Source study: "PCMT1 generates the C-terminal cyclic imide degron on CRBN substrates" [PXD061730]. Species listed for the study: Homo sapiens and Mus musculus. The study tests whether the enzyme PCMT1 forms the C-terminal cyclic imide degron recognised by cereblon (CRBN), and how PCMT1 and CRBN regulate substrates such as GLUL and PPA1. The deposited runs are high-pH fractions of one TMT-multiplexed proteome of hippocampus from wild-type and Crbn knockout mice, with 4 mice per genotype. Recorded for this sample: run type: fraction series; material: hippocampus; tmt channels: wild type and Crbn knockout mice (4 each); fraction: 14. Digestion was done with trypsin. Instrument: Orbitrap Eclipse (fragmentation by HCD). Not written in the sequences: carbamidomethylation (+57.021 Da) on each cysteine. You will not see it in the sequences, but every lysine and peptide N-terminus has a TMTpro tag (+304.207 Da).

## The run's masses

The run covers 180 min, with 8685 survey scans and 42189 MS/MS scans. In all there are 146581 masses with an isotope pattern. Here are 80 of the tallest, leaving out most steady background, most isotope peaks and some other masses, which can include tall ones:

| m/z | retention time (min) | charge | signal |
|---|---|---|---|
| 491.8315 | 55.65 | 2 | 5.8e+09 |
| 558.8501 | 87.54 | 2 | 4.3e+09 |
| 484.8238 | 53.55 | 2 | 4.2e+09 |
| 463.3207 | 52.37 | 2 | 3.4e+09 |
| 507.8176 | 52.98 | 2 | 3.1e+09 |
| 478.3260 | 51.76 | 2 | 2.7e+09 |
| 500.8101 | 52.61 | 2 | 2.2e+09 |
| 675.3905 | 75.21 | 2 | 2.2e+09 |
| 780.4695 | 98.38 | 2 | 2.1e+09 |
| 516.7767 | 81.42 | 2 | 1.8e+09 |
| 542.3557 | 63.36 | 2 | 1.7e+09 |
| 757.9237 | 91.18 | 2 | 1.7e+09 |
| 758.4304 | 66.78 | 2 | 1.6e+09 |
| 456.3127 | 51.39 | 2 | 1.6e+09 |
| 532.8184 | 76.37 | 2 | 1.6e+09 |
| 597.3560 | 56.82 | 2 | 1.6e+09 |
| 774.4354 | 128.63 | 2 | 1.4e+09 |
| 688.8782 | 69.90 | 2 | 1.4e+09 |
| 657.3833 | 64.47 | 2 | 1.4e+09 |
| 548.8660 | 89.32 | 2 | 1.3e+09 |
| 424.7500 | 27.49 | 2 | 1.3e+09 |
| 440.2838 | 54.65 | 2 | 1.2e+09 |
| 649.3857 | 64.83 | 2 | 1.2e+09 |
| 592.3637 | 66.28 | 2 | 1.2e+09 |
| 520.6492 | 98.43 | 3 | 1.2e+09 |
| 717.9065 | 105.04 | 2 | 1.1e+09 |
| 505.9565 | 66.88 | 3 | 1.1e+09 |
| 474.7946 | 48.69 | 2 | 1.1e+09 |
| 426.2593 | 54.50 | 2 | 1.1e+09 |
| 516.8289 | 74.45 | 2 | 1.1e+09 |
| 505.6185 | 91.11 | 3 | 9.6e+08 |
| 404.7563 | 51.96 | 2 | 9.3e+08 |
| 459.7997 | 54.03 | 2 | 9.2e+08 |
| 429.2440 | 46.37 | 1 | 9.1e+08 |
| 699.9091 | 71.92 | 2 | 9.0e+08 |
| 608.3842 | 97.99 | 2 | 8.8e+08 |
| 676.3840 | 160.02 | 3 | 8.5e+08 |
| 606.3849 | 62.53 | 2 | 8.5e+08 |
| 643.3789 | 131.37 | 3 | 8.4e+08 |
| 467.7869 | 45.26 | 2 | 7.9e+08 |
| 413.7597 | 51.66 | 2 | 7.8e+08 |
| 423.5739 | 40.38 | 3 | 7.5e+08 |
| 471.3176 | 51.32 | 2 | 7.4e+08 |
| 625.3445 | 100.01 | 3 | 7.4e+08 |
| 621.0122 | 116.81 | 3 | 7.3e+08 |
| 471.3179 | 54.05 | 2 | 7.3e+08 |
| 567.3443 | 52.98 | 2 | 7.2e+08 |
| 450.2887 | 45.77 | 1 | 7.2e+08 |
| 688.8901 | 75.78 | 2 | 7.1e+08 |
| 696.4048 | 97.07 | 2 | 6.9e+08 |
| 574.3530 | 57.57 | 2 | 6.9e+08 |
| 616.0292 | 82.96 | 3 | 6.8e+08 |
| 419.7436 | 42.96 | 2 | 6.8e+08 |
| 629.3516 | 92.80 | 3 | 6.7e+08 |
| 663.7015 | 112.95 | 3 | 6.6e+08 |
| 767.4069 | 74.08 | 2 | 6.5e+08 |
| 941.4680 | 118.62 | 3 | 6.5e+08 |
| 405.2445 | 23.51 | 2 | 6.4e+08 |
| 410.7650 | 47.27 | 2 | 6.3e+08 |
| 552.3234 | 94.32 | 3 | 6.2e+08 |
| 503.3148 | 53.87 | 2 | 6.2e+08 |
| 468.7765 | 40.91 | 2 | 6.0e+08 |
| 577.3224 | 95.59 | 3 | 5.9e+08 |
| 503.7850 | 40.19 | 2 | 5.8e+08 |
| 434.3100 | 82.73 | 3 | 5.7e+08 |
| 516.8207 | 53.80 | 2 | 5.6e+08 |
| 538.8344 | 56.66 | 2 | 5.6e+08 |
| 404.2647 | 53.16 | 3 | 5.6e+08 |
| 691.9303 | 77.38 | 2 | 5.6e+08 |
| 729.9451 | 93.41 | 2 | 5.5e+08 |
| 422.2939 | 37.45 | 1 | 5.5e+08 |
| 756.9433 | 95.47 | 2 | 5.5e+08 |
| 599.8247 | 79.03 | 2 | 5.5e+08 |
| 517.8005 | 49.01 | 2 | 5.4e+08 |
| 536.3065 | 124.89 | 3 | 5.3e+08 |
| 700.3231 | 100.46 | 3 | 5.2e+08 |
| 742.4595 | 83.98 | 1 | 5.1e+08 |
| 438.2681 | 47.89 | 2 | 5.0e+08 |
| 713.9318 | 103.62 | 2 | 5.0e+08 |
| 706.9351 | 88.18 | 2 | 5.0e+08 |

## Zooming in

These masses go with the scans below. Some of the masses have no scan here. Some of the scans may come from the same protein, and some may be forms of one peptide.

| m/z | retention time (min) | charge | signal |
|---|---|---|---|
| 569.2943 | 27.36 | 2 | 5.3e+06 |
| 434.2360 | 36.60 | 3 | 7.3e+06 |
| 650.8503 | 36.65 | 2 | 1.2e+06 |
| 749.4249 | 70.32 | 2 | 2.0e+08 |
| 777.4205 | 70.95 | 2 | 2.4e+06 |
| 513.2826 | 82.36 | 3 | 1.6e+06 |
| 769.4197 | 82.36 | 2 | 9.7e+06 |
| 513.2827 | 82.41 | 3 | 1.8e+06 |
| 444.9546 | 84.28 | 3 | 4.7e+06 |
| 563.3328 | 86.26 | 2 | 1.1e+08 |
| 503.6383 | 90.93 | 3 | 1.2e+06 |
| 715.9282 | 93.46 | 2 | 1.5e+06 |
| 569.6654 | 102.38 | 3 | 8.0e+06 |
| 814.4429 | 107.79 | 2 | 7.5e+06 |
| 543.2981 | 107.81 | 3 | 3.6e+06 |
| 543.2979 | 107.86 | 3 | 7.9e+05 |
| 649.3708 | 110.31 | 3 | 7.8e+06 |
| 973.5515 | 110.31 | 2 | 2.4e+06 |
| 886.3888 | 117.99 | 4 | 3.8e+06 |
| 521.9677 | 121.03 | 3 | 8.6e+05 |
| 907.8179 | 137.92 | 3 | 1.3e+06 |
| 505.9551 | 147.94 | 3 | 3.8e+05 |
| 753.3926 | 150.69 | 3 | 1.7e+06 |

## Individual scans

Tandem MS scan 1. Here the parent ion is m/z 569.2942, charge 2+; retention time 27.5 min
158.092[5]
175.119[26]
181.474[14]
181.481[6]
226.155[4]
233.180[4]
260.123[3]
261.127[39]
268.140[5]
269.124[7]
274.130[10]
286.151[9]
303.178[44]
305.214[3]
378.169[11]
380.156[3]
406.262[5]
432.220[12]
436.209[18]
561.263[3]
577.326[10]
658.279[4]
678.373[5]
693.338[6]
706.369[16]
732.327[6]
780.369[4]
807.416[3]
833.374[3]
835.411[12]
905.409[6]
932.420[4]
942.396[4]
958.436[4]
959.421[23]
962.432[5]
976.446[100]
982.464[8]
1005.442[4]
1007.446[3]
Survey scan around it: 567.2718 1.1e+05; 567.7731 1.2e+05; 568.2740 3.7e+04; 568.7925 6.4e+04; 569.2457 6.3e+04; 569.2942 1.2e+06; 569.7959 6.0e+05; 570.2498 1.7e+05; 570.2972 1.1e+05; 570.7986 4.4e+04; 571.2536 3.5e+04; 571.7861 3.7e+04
Suggested sequence: TGNEEQR, probability 99%
Fragment annotation: y2 303.178 | y1 175.119 | b4 706.369 | b5 835.411 | y3 432.220 | b3 577.326 | y2-NH3 286.151 | y6 732.327 | a4 678.373 | b1 406.262 | y1-NH3 158.092 | y5-NH3 658.279 | y4 561.263 | a5 807.416 | intact tag 305.214

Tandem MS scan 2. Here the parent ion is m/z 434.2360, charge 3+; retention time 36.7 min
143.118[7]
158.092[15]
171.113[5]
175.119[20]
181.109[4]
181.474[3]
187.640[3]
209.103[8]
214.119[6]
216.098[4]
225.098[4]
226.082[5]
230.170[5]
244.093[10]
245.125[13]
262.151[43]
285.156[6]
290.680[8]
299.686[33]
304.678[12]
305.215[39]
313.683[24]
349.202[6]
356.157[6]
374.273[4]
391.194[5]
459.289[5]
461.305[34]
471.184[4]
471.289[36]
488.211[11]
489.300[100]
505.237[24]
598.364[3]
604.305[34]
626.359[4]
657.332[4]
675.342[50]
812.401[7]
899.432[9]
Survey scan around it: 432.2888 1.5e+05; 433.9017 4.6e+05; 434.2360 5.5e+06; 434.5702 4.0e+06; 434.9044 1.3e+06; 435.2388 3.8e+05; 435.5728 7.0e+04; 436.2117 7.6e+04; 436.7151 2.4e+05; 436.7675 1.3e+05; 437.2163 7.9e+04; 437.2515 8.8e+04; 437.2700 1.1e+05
Suggested sequence: PSHAVNESR, probability 99%
Fragment annotation: b2 489.300 | y6 675.342 | y2 262.151 | intact tag 305.215 | b2-H2O 471.289 | a2 461.305 | y5 604.305 | y4 505.237 | b3^2 313.683 | y1 175.119 | y1-NH3 158.092 | y2-NH3 245.125 | b3-H2O^2 304.678 | y4-NH3 488.211 | internal NE 244.093 | y8 899.432 | internal HA 209.103 | y7 812.401 | internal AV-CO 143.118 | b4^2 349.202 | internal VN 214.119 | internal AVN 285.156 | y3 391.194 | internal NE-H2O 226.082 | internal AV 171.113 | internal HA-CO 181.109 | internal NE-CO 216.098 | a1 374.273 | internal SH 225.098 | b3 626.359 | y6-H2O 657.332 | a3 598.364

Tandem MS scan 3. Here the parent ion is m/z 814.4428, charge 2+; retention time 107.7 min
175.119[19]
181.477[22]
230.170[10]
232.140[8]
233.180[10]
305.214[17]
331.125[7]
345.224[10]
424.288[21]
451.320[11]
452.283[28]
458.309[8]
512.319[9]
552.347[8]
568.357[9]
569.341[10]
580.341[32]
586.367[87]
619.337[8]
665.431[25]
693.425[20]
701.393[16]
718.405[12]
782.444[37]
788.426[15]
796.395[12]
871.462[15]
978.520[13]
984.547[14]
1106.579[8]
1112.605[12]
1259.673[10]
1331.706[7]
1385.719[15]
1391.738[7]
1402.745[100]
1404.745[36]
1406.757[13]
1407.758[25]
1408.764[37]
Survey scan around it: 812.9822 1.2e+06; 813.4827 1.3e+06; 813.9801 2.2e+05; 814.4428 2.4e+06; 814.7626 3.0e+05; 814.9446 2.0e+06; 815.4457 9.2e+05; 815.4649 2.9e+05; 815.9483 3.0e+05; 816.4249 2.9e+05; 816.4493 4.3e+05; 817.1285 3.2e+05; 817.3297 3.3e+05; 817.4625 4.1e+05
Suggested sequence: FQIM[Oxidation]SDQIIGR, probability 99%
Fragment annotation: y5 586.367 | precursor-CH4SO^2 782.444 | b2 580.341 | b1 452.283 | a3 665.431 | a1 424.288 | b3 693.425 | y1 175.119 | intact tag 305.214 | y6 701.393 | y7 788.426 | y8-CH4SO 871.462 | y9-CH4SO 984.547 | b6-CH4SO 978.520 | y10-CH4SO 1112.605 | y3 345.224 | y5-NH3 569.341 | b7-CH4SO 1106.579 | a2 552.347 | y4 458.309 | y2 232.140 | internal SDQ 331.125

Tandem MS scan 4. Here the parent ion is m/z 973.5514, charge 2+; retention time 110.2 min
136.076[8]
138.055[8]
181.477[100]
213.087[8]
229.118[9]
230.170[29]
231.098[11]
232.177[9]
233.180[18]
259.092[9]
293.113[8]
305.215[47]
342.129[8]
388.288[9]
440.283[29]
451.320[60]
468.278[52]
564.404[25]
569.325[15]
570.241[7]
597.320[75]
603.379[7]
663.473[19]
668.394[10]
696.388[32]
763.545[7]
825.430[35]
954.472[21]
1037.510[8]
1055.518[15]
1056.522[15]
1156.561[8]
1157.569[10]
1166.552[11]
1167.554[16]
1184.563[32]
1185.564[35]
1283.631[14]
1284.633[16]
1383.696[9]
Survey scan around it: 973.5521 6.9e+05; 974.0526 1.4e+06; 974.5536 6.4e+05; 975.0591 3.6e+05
Suggested sequence: YEVEETEVVIK, probability 99%
Fragment annotation: b2 597.320 | y1 451.320 | b1 468.278 | intact tag 305.215 | b7 M+1 1185.564 | b4 825.430 | b7 1184.563 | b3 696.388 | a1 440.283 | y2 564.404 | b5 954.472 | y3 663.473 | b8 M+1 1284.633 | b6 M+1 1056.522 | a2 569.325 | b6 1055.518 | b8 1283.631 | b7-H2O 1166.552 | internal ET 231.098 | a3 668.394 | a7 M+1 1157.569 | internal EE 259.092 | internal EV 229.118 | Y immonium 136.076 | a7 1156.561 | b6-H2O 1037.510 | internal ET-H2O 213.087

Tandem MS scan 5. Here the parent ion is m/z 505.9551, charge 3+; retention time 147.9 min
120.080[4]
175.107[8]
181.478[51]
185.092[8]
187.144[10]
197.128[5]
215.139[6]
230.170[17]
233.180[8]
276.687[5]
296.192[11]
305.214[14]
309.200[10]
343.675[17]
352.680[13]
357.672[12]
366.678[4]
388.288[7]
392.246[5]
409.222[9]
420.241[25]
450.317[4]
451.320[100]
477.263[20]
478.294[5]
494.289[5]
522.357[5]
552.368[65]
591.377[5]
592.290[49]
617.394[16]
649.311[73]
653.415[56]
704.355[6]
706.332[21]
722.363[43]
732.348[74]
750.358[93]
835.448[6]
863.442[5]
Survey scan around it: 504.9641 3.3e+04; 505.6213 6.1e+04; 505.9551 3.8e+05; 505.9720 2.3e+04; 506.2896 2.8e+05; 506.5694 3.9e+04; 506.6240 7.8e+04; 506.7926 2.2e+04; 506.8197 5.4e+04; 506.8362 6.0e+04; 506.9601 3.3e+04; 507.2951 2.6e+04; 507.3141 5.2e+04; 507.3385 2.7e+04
Suggested sequence: DGDGTITTK, probability 99%
Fragment annotation: y1 451.320 | b5 750.358 | b5-H2O 732.348 | b4 649.311 | y2 552.368 | y3 653.415 | b3 592.290 | a5 722.363 | b1 420.241 | b2 477.263 | intact tag 305.214 | internal TI-CO 187.144 | internal TI 215.139 | a6 835.448 | b6 863.442 | a1 392.246 | internal TI-H2O 197.128 | y2^2 276.687

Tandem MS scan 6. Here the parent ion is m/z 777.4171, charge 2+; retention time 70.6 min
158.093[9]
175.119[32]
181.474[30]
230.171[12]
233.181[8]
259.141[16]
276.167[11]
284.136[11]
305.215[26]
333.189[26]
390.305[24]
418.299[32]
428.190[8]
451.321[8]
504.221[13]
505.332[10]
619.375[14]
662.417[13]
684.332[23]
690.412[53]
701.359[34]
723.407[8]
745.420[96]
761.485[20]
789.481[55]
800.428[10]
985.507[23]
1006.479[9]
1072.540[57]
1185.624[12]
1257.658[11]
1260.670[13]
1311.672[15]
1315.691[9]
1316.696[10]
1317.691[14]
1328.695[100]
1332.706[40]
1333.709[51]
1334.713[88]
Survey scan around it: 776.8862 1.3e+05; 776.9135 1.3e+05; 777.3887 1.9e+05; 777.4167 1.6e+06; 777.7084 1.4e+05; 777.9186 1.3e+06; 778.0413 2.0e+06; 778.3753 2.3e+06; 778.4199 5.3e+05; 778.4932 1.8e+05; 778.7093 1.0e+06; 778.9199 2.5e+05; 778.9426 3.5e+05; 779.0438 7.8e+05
Suggested sequence: LSGGAVPSASM[Oxidation]TR, probability 99%
Fragment annotation: precursor-CH4SO^2 745.420 | y12-CH4SO 1072.540 | b6 789.481 | b5 690.412 | y7-CH4SO 701.359 | y1 175.119 | b1 418.299 | intact tag 305.215 | a1 390.305 | y11-CH4SO 985.507 | a6 761.485 | y2-NH3 259.141 | b4 619.375 | b11-H2O 1260.670 | a5 662.417 | y2 276.167 | b2 505.332 | y8-CH4SO 800.428 | y1-NH3 158.093

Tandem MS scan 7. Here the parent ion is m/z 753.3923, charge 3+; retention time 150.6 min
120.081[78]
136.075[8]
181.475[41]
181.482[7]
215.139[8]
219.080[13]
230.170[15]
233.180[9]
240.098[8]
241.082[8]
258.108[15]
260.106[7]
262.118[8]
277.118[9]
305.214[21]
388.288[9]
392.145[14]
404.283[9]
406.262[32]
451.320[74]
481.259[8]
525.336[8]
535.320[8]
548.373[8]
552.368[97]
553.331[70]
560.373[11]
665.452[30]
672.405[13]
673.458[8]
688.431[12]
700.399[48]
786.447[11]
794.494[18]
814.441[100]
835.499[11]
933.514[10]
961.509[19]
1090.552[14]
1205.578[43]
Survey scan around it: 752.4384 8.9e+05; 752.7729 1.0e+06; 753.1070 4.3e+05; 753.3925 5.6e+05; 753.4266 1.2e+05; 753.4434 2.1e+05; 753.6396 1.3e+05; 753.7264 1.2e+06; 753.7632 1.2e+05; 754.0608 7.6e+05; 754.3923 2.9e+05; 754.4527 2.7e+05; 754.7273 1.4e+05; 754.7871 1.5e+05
Suggested sequence: TFFNFEDMQEITK, probability 99%
Fragment annotation: b4 814.441 | y2 552.368 | F immonium 120.081 | y1 451.320 | b2 553.331 | b3 700.399 | b7 1205.578 | b1 406.262 | y3 665.452 | intact tag 305.214 | b5 961.509 | y4 794.494 | internal QE 258.108 | internal FED 392.145 | b6 1090.552 | a3 672.405 | a4 786.447 | a5 933.514 | internal FE 277.118 | internal IT 215.139 | internal QE-H2O 240.098 | internal FN 262.118 | b2-H2O 535.320 | a2 525.336 | internal MQ 260.106

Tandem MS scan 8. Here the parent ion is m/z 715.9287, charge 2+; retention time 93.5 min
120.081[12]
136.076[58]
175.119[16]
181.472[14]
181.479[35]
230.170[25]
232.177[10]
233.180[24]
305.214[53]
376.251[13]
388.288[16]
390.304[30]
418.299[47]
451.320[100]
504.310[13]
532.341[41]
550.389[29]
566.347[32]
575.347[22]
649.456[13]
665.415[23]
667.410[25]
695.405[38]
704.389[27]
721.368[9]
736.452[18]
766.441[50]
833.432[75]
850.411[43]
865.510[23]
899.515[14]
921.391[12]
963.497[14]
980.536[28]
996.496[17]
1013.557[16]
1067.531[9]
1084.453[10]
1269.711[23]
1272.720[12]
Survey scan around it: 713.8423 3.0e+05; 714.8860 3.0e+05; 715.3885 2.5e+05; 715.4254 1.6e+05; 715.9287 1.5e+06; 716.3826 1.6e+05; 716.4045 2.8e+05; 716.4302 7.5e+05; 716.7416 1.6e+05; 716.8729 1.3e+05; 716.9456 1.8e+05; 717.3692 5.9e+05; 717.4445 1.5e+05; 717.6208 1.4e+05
Suggested sequence: LNYAVDK, probability 99%
Fragment annotation: y1 451.320 | Y immonium 136.076 | intact tag 305.214 | b4 766.441 | b1 418.299 | b2 532.341 | b3 695.405 | y2 566.347 | a1 390.304 | b6 980.536 | a3 667.410 | y3 665.415 | b5 865.510 | y4 736.452 | y6 1013.557 | y5 899.515

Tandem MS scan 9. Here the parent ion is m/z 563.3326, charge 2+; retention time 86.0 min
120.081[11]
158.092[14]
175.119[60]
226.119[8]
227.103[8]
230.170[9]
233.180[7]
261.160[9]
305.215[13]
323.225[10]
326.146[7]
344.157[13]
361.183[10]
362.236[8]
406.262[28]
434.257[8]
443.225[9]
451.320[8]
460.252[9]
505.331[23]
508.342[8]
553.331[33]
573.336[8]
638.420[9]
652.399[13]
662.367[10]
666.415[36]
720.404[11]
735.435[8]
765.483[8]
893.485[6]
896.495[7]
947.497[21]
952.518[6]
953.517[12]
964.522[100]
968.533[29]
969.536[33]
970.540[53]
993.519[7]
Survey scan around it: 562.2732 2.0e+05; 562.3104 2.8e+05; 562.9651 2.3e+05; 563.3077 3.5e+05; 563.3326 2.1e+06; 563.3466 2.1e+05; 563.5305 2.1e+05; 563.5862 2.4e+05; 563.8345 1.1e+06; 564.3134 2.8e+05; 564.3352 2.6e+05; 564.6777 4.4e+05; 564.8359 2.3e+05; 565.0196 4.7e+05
Suggested sequence: TFLVGER, probability 99%
Fragment annotation: y1 175.119 | b3 666.415 | b2 553.331 | b1 406.262 | y1-NH3 158.092 | y3-NH3 344.157 | intact tag 305.215 | F immonium 120.081 | y6 720.404 | y3 361.183 | y4-NH3 443.225 | a3 638.420 | y4 460.252 | b4 765.483 | y5 573.336

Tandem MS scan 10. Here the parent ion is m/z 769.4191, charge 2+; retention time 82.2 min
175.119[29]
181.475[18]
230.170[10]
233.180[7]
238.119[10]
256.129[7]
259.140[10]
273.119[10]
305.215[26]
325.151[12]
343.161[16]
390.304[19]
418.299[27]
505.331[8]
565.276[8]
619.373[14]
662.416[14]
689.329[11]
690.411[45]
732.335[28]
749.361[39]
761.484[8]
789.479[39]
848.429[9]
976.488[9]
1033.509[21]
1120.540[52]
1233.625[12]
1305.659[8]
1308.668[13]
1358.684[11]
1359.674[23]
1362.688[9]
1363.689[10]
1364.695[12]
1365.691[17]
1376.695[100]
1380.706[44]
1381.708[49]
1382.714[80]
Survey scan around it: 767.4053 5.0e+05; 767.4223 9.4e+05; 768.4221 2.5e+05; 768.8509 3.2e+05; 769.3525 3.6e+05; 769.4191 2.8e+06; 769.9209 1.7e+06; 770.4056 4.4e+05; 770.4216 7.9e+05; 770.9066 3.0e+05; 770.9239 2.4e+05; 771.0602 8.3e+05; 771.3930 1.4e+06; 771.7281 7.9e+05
Compared with scan 6, this peptide measures about 16.00 Da lighter. Recurring here: that scan's b1, b2, b4, b5, b6 and y1.
Suggested sequence: LSGGAVPSASMTR, probability 99%
Fragment annotation: y12 1120.540 | b5 690.411 | b6 789.479 | y7 749.361 | y1 175.119 | y7-NH3 732.335 | b1 418.299 | intact tag 305.215 | y11 1033.509 | a1 390.304 | internal PSAS 343.161 | b4 619.373 | a5 662.416 | y2-NH3 259.140 | internal SGGA 273.119 | internal PSA-H2O 238.119 | y10 976.488 | y8 848.429 | b2 505.331 | y5 565.276 | a6 761.484 | internal PSA 256.129

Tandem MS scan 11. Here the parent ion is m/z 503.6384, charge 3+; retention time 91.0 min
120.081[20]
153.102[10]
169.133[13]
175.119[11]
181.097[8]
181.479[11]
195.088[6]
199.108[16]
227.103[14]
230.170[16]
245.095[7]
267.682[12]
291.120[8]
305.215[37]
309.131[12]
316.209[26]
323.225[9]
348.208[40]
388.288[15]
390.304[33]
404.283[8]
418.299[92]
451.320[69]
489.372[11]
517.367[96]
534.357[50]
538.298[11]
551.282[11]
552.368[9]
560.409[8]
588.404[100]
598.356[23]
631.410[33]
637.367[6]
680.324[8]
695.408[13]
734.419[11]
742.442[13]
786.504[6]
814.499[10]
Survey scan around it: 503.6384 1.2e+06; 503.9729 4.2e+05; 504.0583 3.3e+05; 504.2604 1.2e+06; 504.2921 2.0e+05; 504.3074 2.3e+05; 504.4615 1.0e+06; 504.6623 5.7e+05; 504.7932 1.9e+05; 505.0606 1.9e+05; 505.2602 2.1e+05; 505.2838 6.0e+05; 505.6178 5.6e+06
Suggested sequence: LVAPEPM[Oxidation]K, probability 99%
Fragment annotation: b3 588.404 | b2 517.367 | b1 418.299 | y1 451.320 | y2-CH4SO 534.357 | y3^2 348.208 | intact tag 305.215 | a1 390.304 | y3-CH4SO 631.410 | y3-CH4SO^2 316.209 | y2 598.356 | internal PE-CO 199.108 | internal PE 227.103 | y3 695.408 | a2 489.372 | b5 814.499 | a3 560.409 | internal PM[Oxidation] 245.095 | a5 786.504

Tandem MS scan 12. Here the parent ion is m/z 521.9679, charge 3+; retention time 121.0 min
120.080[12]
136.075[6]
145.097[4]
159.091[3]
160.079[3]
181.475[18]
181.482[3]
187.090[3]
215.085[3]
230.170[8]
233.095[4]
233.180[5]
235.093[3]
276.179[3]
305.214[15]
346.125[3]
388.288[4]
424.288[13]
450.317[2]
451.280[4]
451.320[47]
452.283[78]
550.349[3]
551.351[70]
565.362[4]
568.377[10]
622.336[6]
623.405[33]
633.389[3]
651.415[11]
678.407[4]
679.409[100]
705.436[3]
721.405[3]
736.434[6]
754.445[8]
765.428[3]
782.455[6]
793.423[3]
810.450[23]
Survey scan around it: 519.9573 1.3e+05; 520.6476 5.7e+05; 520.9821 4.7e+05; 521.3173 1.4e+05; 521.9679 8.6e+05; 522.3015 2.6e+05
Suggested sequence: FVQMMTAK, probability 99%
Fragment annotation: b3 679.409 | b1 452.283 | b2 551.351 | y1 451.320 | y3 623.405 | b4 810.450 | intact tag 305.214 | a1 424.288 | F immonium 120.080 | a3 651.415 | y4 754.445 | y4-H2O 736.434 | a4 782.455 | internal MT 233.095 | internal MT-H2O 215.085 | b4-NH3 793.423

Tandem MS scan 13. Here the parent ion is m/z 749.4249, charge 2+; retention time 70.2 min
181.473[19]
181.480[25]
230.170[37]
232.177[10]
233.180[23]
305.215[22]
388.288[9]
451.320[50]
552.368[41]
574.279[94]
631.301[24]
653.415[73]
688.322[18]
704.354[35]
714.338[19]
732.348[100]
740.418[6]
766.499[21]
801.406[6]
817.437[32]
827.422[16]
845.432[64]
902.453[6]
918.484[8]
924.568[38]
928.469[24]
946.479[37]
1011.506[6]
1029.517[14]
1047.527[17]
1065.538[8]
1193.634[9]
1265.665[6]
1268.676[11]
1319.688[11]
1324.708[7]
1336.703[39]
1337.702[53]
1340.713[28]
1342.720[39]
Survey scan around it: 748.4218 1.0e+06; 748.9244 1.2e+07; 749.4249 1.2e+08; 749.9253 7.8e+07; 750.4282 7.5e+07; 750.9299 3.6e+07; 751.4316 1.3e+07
Suggested sequence: DGD[Dehydrated]GTITTK, probability 45% / D[Dehydrated]GDGTITTK, probability 45%
Too few site-determining ions to place the modification firmly.
Fragment annotation, taking the likeliest candidate: b5 732.348 | b3 574.279 | y3 653.415 | b6 845.432 | y1 451.320 | y2 552.368 | y6 924.568 | b7 946.479 | a5 704.354 | a6 817.437 | b7-H2O 928.469 | b4 631.301 | intact tag 305.215 | y4 766.499 | b5-H2O 714.338 | b8 1047.527 | b6-H2O 827.422 | b8-H2O 1029.517 | a7 918.484 | precursor-H2O^2 740.418

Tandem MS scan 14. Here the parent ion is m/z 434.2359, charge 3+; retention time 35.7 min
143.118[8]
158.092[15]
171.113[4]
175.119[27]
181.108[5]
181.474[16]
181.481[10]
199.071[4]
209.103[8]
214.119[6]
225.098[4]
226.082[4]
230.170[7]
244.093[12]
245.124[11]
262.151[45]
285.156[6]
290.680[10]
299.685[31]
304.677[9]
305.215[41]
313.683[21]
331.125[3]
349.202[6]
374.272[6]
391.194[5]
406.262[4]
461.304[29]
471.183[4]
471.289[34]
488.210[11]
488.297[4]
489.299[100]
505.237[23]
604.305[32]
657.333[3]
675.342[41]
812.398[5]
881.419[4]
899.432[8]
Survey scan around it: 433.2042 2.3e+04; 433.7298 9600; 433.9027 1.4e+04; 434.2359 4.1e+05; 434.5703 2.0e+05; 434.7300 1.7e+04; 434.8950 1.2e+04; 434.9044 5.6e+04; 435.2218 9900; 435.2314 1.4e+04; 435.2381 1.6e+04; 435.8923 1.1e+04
The same precursor as scan 2. The peaks in common include that scan's y1, y2, y3, y4, y5, y6, y7 and y8.
Suggested sequence: PSHAVNESR, probability 99%
Fragment annotation: b2 489.299 | y2 262.151 | y6 675.342 | intact tag 305.215 | b2-H2O 471.289 | y5 604.305 | a2 461.304 | y1 175.119 | y4 505.237 | b3^2 313.683 | y1-NH3 158.092 | internal NE 244.093 | y2-NH3 245.124 | y4-NH3 488.210 | b3-H2O^2 304.677 | internal HA 209.103 | y8 899.432 | internal AV-CO 143.118 | internal AVN 285.156 | internal VN 214.119 | b4^2 349.202 | a1 374.272 | y3 391.194 | internal HA-CO 181.108 | y7 812.398 | internal SH 225.098 | internal NE-H2O 226.082 | internal AV 171.113 | y8-H2O 881.419 | internal NES 331.125 | y6-H2O 657.333

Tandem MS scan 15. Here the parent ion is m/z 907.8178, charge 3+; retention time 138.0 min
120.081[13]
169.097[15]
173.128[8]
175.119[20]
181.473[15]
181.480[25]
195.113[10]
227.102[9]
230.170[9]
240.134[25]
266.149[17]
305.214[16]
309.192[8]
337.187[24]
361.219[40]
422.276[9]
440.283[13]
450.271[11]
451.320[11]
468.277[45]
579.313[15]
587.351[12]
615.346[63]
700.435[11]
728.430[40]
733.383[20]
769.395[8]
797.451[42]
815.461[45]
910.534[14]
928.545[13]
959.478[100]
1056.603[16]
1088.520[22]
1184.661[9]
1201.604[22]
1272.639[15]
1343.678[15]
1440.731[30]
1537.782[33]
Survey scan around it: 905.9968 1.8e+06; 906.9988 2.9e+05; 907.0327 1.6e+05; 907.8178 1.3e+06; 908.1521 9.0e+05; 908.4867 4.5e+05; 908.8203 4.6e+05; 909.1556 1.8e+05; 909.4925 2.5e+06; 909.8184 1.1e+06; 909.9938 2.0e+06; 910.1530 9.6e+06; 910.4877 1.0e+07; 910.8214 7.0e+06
Suggested sequence: YFISLQQPPAALEPESAVDVSR, probability 99%
Fragment annotation: y9 959.478 | b2 615.346 | b1 468.277 | b4 815.461 | b4-H2O 797.451 | b3 728.430 | y3 361.219 | y15 1537.782 | y14 1440.731 | internal PAA 240.134 | internal PPAA 337.187 | y10 1088.520 | y11 1201.604 | y1 175.119 | y7 733.383 | internal PPA 266.149 | b6 1056.603 | intact tag 305.214 | y12 1272.639 | y13 1343.678 | internal PPAALE 579.313 | internal PA 169.097 | b5-H2O 910.534 | a1 440.283 | b5 928.545 | F immonium 120.081 | a2 587.351 | internal PPAAL 450.271 | a3 700.435 | internal PP 195.113 | internal EP 227.102 | b7 1184.661 | y15^2 769.395

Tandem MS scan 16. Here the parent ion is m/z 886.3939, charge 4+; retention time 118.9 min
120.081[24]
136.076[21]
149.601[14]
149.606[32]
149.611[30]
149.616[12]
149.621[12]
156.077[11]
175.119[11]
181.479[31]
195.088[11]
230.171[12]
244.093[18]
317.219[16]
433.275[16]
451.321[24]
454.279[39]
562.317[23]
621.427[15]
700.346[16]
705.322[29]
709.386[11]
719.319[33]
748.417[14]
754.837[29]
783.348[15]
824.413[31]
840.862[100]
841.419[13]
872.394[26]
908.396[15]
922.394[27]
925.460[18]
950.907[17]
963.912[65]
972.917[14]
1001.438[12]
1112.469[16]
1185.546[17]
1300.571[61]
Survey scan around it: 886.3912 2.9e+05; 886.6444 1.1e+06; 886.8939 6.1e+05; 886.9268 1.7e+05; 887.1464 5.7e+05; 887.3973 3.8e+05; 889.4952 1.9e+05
Suggested sequence: no reliable match

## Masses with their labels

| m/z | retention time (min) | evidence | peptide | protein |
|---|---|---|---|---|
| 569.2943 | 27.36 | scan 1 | TGNEEQR | Plscr1 |
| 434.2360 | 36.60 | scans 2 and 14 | PSHAVNESR | Necab2 |
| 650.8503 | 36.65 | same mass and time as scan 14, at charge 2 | PSHAVNESR | Necab2 |
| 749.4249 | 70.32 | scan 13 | DGD[Dehydrated]GTITTK (site uncertain) | Calm1 |
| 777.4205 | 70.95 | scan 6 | LSGGAVPSASM[Oxidation]TR | Ndrg4 |
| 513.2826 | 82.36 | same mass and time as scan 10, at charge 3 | LSGGAVPSASMTR | Ndrg4 |
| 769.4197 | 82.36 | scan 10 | LSGGAVPSASMTR | Ndrg4 |
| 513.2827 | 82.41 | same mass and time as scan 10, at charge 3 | LSGGAVPSASMTR | Ndrg4 |
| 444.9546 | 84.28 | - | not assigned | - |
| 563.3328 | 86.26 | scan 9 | TFLVGER | Eef1g |
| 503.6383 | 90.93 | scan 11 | LVAPEPM[Oxidation]K | Necab2 |
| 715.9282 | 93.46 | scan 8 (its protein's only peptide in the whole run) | LNYAVDK | Esf1 (rests on one peptide) |
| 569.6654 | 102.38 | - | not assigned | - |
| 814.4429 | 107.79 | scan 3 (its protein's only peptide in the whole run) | FQIM[Oxidation]SDQIIGR | Hsbp1 (rests on one peptide) |
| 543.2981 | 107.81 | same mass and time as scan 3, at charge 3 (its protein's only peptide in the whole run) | FQIM[Oxidation]SDQIIGR | Hsbp1 (rests on one peptide) |
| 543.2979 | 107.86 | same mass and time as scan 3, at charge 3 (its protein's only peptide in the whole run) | FQIM[Oxidation]SDQIIGR | Hsbp1 (rests on one peptide) |
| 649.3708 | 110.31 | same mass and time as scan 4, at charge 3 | YEVEETEVVIK | Cald1 |
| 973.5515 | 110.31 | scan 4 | YEVEETEVVIK | Cald1 |
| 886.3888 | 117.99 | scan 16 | not assigned | - |
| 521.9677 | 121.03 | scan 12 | FVQMMTAK | Calm1 |
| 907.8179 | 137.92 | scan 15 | YFISLQQPPAALEPESAVDVSR | Rnf25 |
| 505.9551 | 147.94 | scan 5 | DGDGTITTK | Calm1 |
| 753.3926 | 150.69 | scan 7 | TFFNFEDMQEITK | Ndrg4 |

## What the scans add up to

- Scans 2, 11 and 14: 2 peptides of N-terminal EF-hand calcium-binding protein 2 (Necab2, Q91ZP9). These scans cover residues 208-216 and 230-237 of its 389 residues.
- Scans 5, 12 and 13: 2 peptides of Calmodulin-1 (Calm1, P0DP26). These scans cover residues 23-31 and 142-149 of its 149 residues.
- Scans 6, 7 and 10: 2 peptides of Protein NDRG4 (Ndrg4, Q8BTG7). These scans cover residues 49-61 and 297-309 of its 352 residues.